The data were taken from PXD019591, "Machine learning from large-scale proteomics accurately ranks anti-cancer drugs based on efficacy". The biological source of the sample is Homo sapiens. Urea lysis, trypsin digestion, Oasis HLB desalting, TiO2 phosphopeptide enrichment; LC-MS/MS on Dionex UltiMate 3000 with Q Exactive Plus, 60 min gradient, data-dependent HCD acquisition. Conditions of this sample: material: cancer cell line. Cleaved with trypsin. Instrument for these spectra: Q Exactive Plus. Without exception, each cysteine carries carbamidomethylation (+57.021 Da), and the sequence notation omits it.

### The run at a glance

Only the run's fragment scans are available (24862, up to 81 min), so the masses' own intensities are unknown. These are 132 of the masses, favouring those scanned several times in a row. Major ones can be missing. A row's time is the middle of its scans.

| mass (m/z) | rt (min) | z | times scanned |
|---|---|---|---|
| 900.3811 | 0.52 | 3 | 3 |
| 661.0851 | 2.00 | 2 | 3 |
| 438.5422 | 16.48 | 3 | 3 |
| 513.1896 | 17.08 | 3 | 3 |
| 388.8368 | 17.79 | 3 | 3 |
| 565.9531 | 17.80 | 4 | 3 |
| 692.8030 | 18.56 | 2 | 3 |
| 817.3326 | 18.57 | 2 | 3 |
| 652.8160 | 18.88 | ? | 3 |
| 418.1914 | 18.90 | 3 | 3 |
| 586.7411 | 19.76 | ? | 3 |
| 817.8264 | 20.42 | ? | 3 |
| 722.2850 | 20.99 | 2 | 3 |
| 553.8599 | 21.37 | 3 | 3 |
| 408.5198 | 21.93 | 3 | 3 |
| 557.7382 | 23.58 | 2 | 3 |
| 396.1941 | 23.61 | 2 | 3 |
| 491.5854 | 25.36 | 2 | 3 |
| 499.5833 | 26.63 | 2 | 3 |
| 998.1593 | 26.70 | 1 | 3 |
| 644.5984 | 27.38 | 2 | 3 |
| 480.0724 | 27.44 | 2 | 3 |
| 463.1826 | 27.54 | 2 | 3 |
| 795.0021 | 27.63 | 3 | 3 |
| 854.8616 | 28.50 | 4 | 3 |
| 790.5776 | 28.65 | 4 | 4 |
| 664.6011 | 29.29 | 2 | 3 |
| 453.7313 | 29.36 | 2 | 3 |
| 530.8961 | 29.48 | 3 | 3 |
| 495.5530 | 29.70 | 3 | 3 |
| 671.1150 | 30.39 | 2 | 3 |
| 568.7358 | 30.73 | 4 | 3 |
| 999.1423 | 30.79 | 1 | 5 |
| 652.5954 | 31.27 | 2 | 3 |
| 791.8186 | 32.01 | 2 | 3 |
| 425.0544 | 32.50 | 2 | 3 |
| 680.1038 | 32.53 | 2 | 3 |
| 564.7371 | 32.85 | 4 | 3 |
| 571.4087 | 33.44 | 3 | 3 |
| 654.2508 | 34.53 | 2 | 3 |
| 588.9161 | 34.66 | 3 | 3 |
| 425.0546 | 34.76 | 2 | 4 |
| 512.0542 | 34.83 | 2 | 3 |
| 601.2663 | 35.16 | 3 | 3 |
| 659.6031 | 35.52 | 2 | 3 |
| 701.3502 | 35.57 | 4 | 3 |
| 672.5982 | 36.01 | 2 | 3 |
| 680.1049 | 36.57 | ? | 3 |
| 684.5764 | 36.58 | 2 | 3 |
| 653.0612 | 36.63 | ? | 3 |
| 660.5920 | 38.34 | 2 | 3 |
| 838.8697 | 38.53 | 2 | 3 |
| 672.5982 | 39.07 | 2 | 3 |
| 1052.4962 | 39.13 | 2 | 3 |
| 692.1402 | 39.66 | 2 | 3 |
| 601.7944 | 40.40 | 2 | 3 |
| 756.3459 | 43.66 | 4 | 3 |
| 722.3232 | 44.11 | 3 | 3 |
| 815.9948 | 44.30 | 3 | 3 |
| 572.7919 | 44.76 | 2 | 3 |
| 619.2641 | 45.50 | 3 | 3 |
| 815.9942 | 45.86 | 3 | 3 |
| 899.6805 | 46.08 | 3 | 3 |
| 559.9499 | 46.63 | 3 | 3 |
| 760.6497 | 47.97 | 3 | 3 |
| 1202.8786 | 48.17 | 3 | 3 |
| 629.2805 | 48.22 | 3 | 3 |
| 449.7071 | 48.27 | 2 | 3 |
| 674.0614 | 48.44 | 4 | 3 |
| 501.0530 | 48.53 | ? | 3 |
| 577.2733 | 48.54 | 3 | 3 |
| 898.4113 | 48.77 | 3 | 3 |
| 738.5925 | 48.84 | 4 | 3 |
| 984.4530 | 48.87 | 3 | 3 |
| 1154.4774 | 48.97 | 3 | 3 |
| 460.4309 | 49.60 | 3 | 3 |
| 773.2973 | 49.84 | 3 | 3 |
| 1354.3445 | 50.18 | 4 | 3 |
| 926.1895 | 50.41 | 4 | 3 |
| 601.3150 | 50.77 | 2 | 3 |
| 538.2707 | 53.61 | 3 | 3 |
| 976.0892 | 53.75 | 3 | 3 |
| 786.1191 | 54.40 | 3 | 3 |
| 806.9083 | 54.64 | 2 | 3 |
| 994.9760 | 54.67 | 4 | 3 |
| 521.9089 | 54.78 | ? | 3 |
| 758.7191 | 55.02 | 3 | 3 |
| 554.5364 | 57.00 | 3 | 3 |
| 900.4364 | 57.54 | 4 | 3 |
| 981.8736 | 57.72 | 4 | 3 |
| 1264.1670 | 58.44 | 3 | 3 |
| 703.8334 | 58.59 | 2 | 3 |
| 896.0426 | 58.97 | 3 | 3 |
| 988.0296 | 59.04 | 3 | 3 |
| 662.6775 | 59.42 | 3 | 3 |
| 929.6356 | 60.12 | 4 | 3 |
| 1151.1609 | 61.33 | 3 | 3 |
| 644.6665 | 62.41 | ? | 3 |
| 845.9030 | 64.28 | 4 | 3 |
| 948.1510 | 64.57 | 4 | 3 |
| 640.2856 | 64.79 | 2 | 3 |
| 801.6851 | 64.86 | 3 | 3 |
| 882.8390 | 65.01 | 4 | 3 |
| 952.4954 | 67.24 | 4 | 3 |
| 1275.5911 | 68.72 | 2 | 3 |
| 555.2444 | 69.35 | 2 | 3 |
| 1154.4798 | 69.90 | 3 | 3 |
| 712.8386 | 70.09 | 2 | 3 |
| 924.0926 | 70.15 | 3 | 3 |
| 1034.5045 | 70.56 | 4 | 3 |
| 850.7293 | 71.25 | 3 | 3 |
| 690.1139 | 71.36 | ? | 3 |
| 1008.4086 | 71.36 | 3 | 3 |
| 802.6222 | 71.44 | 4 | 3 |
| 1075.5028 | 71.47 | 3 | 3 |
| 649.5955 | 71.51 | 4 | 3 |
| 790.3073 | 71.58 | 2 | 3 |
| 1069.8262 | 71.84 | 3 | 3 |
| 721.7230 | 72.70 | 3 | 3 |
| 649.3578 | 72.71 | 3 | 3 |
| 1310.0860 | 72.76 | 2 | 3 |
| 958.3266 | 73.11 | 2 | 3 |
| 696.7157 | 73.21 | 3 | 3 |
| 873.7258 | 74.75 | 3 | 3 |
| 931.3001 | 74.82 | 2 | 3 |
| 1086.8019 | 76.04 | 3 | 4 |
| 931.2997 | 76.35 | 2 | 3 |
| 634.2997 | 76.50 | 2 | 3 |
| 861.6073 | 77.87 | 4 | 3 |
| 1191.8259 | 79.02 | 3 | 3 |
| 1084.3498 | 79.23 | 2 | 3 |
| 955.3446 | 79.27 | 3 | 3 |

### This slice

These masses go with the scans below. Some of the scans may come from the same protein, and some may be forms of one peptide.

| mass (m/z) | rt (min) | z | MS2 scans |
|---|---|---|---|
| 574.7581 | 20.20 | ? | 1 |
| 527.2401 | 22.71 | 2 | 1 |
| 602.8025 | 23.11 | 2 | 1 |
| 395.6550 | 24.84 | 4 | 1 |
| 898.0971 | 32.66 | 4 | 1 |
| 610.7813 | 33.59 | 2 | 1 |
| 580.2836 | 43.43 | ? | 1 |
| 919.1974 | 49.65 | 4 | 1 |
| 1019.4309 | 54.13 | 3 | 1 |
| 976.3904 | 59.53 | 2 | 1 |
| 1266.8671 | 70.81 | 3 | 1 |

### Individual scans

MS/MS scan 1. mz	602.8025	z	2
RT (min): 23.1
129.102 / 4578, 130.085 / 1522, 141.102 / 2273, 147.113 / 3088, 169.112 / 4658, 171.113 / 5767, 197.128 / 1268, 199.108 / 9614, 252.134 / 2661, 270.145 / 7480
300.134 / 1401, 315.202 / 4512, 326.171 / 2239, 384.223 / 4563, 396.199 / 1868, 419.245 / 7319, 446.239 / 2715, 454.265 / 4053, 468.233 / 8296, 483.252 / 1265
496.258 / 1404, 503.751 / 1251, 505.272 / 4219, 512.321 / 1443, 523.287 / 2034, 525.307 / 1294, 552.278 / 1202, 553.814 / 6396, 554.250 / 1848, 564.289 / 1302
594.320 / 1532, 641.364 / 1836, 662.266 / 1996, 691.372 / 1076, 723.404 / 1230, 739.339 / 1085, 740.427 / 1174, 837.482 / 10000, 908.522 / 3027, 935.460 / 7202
Peak assignments: 129.102 (y1-H2O), 130.085 (y1-NH3), 147.113 (y1), 171.113 (a2), 197.128 (int(PV)), 199.108 (b2), 252.134 (b3-H2O), 270.145 (b3), 315.202 (y3), 326.171 (int(PVE)), 384.223 (y4-H3PO4), 419.245 (y8-H3PO4++), 454.265 (int(PVEK)), 468.233 (y8++), 503.751 (y9++), 512.321 (y5-H3PO4), 552.278 (y10++), 553.814 (prec-H3PO4++), 641.364 (y6-H3PO4), 723.404 (b7), 739.339 (y6), 740.427 (y7-H3PO4), 837.482 (y8-H3PO4), 908.522 (y9-H3PO4), 935.460 (y8)
Plausible peptides:
1) TPAPVEKS[+79.9663]PAK (confidence 0.99)
Source protein: Histone H1.5 (H1-5, P16401)

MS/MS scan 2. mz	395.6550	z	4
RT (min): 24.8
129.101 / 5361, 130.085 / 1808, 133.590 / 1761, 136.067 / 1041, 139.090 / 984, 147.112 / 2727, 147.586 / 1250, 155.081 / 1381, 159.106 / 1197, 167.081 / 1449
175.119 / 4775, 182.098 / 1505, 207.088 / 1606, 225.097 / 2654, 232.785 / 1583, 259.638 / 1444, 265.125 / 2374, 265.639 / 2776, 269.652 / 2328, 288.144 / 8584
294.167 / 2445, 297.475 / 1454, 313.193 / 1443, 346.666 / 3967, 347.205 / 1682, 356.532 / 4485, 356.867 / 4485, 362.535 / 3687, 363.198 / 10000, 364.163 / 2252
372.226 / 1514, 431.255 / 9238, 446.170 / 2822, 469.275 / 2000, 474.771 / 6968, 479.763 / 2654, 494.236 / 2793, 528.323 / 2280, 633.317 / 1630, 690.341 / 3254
Peak assignments: 147.586 (b2++), 175.119 (y1), 182.098 (b3-H2O++), 259.638 (b4++), 294.167 (b2), 363.198 (y3), 446.170 (b7-H3PO4++), 494.236 (y4)
Plausible peptides:
1) RHSHS[+79.9663]HS[+79.9663]PMSTR (confidence 0.65)
2) RHS[+79.9663]HSHS[+79.9663]PMSTR (confidence 0.20)
3) RHS[+79.9663]HS[+79.9663]HSPMSTR (confidence 0.10)
The fragments leave the site open.
Source protein: Transformer-2 protein homolog beta (TRA2B, P62995)

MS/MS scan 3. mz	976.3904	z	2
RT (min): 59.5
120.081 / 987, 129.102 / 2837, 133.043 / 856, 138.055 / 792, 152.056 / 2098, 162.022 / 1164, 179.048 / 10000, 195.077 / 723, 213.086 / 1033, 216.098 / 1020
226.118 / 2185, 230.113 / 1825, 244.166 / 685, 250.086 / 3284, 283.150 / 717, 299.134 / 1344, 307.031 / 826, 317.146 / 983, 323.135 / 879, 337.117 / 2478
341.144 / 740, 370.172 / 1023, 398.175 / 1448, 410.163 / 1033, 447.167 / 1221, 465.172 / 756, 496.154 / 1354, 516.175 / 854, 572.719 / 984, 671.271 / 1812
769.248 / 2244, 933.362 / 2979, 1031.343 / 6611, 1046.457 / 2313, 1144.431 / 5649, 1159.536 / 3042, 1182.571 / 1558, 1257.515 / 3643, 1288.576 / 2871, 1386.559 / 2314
Peak assignments: 120.081 (imm(F)), 133.043 (imm(C(cam))), 179.048 (y1), 216.098 (int(QS)), 230.113 (int(TQ)), 250.086 (y2), 283.150 (b3-H3PO4), 299.134 (int(TQS-H2O)), 317.146 (int(TQS)), 337.117 (y3), 398.175 (b4-H3PO4), 447.167 (y4-H2O), 465.172 (y4), 496.154 (b4), 516.175 (b9++), 572.719 (b10++), 671.271 (b7-H3PO4), 769.248 (b7), 933.362 (b9-H3PO4), 1031.343 (b9), 1046.457 (b10-H3PO4), 1144.431 (b10), 1159.536 (b11-H3PO4), 1257.515 (b11), 1288.576 (b12-H3PO4), 1386.559 (b12)
Plausible peptides:
1) RGS[+79.9663]DASDFDLLETQSAC (confidence 0.98)
Source protein: Microtubule-actin cross-linking factor 1, isoforms 1/2/3/4/5 (MACF1, Q9UPN3)

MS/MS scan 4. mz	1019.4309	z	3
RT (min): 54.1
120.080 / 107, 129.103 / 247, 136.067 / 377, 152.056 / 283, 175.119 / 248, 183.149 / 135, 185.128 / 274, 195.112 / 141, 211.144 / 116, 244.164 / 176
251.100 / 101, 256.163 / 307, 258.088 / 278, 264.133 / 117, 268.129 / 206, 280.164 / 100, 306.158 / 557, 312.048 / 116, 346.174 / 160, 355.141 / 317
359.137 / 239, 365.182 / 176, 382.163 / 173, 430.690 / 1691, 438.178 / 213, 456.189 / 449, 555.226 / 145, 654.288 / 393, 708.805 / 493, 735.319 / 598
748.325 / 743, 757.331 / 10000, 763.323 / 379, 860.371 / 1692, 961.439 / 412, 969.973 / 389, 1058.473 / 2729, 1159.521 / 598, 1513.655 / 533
Peak assignments: 175.119 (y1), 183.149 (int(PL-CO)), 185.128 (int(LA)), 195.112 (int(PP)), 211.144 (int(PL)), 251.100 (b2), 258.088 (int(PC)), 306.158 (y2), 346.174 (b3-H2O), 355.141 (int(PPC)), 359.137 (int(PCT)), 382.163 (y6++), 430.690 (y7++), 456.189 (int(PPCT)), 654.288 (int(PPCTPT)), 708.805 (y12++), 748.325 (y13-H2O++), 757.331 (y13++), 763.323 (y6), 860.371 (y7), 1058.473 (y9), 1159.521 (y10), 1513.655 (y13)
Plausible peptides:
1) YSLADQTSGDQS[+79.9663]PLPPCTPTPPCAEMR (confidence 0.65)
2) YSLADQTS[+79.9663]GDQSPLPPCTPTPPCAEMR (confidence 0.15)
3) YSLADQT[+79.9663]SGDQSPLPPCTPTPPCAEMR (confidence 0.10)
The fragments leave the site open.
Source protein: Tyrosine-protein phosphatase non-receptor type 11 (PTPN11, Q06124)

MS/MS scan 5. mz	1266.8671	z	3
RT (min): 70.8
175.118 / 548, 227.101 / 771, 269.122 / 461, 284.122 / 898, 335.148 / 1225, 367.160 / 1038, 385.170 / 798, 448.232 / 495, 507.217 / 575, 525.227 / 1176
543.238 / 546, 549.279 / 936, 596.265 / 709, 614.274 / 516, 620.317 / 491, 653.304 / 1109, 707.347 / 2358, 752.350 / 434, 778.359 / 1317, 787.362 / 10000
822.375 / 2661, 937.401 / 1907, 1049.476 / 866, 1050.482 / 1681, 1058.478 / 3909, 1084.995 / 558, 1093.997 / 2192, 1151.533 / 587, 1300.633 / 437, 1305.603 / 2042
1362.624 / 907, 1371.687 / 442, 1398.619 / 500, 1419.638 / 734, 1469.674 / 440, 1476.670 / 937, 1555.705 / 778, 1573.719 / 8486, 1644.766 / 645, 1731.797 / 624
Peak assignments: 175.118 (y1), 227.101 (int(PE)), 269.122 (int(PGGG)), 284.122 (int(PEG)), 335.148 (y2), 385.170 (int(PEGT)), 448.232 (y3), 543.238 (int(PEGTSA)), 549.279 (y4), 596.265 (y11-NH3++), 620.317 (y5), 653.304 (y12++), 707.347 (y6), 778.359 (y16-H2O++), 787.362 (y16++), 822.375 (y7), 937.401 (y8), 1049.476 (y22-H2O++), 1050.482 (y9), 1058.478 (y22++), 1084.995 (y23-H2O++), 1093.997 (y23++), 1151.533 (y10), 1305.603 (y12), 1362.624 (y13), 1419.638 (y14), 1476.670 (y15), 1555.705 (y16-H2O), 1573.719 (y16), 1644.766 (y17), 1731.797 (y18)
Plausible peptides:
1) LAS[+79.9663]PS[+79.9663]GSTSS[+79.9663]GLEVVAPEGTSAPGGGPGTLDDSATICR (confidence 0.15)
2) LAS[+79.9663]PS[+79.9663]GSTS[+79.9663]SGLEVVAPEGTSAPGGGPGTLDDSATICR (confidence 0.15)
3) LAS[+79.9663]PSGS[+79.9663]TS[+79.9663]SGLEVVAPEGTSAPGGGPGTLDDSATICR (confidence 0.15)
4) LAS[+79.9663]PSGSTS[+79.9663]S[+79.9663]GLEVVAPEGTSAPGGGPGTLDDSATICR (confidence 0.10)
The fragments leave the site open.
Source protein: Transcription intermediary factor 1-beta (TRIM28, Q13263), if the peptide is right

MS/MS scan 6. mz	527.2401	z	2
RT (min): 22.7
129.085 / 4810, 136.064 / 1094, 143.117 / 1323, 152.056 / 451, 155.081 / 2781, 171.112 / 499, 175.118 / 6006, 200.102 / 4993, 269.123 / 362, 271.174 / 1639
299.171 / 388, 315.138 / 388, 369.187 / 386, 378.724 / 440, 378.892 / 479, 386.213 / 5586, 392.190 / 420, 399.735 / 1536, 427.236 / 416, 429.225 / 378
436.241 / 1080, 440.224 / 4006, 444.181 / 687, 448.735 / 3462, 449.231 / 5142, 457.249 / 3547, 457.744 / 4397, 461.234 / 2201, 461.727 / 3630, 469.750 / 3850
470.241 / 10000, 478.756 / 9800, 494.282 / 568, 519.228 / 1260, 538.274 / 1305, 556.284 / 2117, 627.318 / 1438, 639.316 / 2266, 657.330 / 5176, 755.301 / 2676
Peak assignments: 175.118 (y1), 200.102 (b3), 271.174 (a4), 299.171 (b4), 369.187 (y3-NH3), 386.213 (y3), 556.284 (y5-H3PO4), 657.330 (y6-H3PO4), 755.301 (y6)
Plausible peptides:
1) AGAVTS[+79.9663]TPNR (confidence 0.50)
2) AGAVTST[+79.9663]PNR (confidence 0.35)
3) AGAVT[+79.9663]STPNR (confidence 0.15)
The fragments leave the site open.
Source protein: Protein phosphatase 1H (PPM1H, Q9ULR3)

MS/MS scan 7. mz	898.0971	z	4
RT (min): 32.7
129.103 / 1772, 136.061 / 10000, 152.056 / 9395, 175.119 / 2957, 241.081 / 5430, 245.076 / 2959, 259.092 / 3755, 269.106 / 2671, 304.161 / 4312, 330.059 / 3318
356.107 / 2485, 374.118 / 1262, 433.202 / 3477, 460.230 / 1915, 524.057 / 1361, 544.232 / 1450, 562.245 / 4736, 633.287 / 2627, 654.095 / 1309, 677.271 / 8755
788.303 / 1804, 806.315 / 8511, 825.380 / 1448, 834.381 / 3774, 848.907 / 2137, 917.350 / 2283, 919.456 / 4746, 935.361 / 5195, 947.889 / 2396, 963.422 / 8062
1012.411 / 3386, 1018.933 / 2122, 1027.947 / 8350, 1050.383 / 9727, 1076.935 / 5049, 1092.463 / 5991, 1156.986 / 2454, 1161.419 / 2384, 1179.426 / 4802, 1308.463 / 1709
Peak assignments: 175.119 (y1), 241.081 (int(EE-H2O)), 245.076 (int(DE)), 259.092 (int(EE)), 269.106 (b2), 304.161 (y2), 356.107 (int(DEE-H2O)), 374.118 (int(DEE)), 433.202 (y3), 460.230 (b8++), 544.232 (y4-H2O), 562.245 (y4), 633.287 (b5), 677.271 (y5), 788.303 (y6-H2O), 806.315 (y6), 834.381 (b16-H3PO4++), 917.350 (y7-H2O), 919.456 (b8), 935.361 (y7), 947.889 (b17++), 963.422 (b18-H3PO4++), 1012.411 (b18++), 1027.947 (b19-H3PO4++), 1050.383 (y8), 1076.935 (b19++), 1092.463 (b20-H3PO4++), 1156.986 (b21-H3PO4++), 1161.419 (y9-H2O), 1179.426 (y9), 1308.463 (y10)
Plausible peptides:
1) MHNLHGTKPPPS[+79.9663]EGSDEEEEEEDEEDEEER (confidence 0.50)
2) MHNLHGTKPPPSEGS[+79.9663]DEEEEEEDEEDEEER (confidence 0.45)
The fragments leave the site open.
Source protein: Glutamate-rich WD repeat-containing protein 1 (GRWD1, Q9BQ67)

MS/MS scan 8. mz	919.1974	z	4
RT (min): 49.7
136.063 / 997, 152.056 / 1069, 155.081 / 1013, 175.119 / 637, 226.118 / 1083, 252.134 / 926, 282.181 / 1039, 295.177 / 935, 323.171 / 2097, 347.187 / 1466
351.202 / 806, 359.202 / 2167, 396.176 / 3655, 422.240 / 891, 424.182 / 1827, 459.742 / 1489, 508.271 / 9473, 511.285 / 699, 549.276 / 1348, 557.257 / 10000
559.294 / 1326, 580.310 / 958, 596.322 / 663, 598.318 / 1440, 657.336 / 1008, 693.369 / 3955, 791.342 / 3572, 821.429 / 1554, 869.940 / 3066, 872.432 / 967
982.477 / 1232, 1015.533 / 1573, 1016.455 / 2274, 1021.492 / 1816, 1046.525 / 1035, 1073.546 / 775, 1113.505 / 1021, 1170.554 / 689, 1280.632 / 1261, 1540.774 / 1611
Peak assignments: 155.081 (int(PG)), 175.119 (y1), 226.118 (int(PGA)), 252.134 (int(PGP)), 282.181 (b3), 323.171 (int(PPGA)), 347.187 (y7-H3PO4++), 359.202 (y3), 396.176 (y7++), 422.240 (b5-H2O), 424.182 (int(PGPGD)), 459.742 (y10-H3PO4++), 508.271 (y11-H3PO4++), 511.285 (b6), 557.257 (y11++), 580.310 (b7-H2O), 598.318 (b7), 693.369 (y7-H3PO4), 791.342 (y7), 821.429 (y9-H3PO4), 1015.533 (y11-H3PO4), 1016.455 (y10), 1021.492 (b12), 1073.546 (b23++), 1113.505 (y11)
Plausible peptides:
1) APLASASPGPGDPSSPLQHPAPLGTQEPPGAPPAS[+79.9663]PSR (confidence 0.90)
Source protein: Peripheral-type benzodiazepine receptor-associated protein 1 (TSPOAP1, O95153)

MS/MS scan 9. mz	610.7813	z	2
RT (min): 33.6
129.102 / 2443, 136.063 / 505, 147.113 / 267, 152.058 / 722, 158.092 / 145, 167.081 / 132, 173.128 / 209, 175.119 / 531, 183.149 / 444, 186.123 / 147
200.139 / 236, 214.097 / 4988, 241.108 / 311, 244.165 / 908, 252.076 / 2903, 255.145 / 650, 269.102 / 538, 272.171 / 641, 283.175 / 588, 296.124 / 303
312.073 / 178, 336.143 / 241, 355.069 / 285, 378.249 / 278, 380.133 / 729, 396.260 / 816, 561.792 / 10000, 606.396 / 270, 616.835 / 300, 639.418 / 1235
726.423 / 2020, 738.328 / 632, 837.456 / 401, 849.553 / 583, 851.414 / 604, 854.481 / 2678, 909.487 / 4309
Peak assignments: none made
Plausible peptides: none found

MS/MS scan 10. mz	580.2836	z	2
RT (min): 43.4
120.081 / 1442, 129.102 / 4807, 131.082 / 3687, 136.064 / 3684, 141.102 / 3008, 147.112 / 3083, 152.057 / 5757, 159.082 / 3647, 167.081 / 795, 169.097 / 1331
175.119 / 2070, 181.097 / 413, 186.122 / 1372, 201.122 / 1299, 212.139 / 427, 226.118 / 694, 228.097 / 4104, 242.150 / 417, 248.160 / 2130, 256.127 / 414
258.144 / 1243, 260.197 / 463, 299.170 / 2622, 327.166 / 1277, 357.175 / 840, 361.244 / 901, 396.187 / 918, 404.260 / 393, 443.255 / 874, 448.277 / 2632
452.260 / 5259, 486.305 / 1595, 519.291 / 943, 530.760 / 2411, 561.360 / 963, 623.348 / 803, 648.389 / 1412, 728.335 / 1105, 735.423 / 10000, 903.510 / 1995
Peak assignments: 129.102 (y1-H2O), 131.082 (a2), 147.112 (y1), 201.122 (int(SI)), 228.097 (b3-H3PO4), 248.160 (y2), 327.166 (b4-H3PO4), 361.244 (y3), 448.277 (y4), 452.260 (y9-H3PO4++), 561.360 (y5), 648.389 (y6), 735.423 (y7), 903.510 (y9-H3PO4)
Plausible peptides:
1) SAS[+79.9663]VSSISLTK (confidence 0.98)
Source protein: Son of sevenless homolog 1 (SOS1, Q07889)

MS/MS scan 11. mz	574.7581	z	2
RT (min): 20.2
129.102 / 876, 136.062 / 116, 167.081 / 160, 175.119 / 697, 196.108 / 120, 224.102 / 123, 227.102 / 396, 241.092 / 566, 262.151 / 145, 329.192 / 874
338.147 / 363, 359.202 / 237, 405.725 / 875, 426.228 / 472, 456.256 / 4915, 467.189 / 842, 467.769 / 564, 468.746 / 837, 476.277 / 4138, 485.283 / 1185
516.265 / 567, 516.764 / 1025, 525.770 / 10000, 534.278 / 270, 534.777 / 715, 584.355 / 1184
Peak assignments: 175.119 (y1), 227.102 (int(PE)), 241.092 (b4-H3PO4), 262.151 (y2), 338.147 (b5-H3PO4), 359.202 (y3), 405.725 (y7++), 456.256 (y4), 467.189 (b6-H3PO4), 468.746 (y9-H3PO4++), 525.770 (prec-H3PO4++), 584.355 (y5)
Plausible peptides:
1) GGGS[+79.9663]PEKPPSR (confidence 0.99)
Source protein: Peripheral-type benzodiazepine receptor-associated protein 1 (TSPOAP1, O95153)

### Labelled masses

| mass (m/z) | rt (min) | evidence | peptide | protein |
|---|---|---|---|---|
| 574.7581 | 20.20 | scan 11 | GGGS[+79.9663]PEKPPSR | TSPOAP1 |
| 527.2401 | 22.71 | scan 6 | AGAVTS[+79.9663]TPNR (site uncertain) | PPM1H |
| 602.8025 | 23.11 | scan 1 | TPAPVEKS[+79.9663]PAK | H1-5 |
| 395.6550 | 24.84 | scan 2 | RHSHS[+79.9663]HS[+79.9663]PMSTR (site uncertain) | TRA2B |
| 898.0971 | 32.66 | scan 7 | MHNLHGTKPPPS[+79.9663]EGSDEEEEEEDEEDEEER (site uncertain) | GRWD1 |
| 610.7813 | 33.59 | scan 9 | no label | - |
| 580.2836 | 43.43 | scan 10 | SAS[+79.9663]VSSISLTK | SOS1 |
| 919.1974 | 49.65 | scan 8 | APLASASPGPGDPSSPLQHPAPLGTQEPPGAPPAS[+79.9663]PSR | TSPOAP1 |
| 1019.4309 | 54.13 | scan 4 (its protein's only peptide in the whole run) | YSLADQTSGDQS[+79.9663]PLPPCTPTPPCAEMR (site uncertain) | PTPN11 (rests on one peptide) |
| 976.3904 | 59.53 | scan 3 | RGS[+79.9663]DASDFDLLETQSAC | MACF1 |
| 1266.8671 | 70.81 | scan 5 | LAS[+79.9663]PS[+79.9663]GSTSS[+79.9663]GLEVVAPEGTSAPGGGPGTLDDSATICR (only a guess) | TRIM28, if the peptide is right |

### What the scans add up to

- Scans 8 and 11: 2 peptides of Peripheral-type benzodiazepine receptor-associated protein 1 (TSPOAP1, O95153). These scans cover residues 1100-1137 and 1408-1418 of its 1857 residues.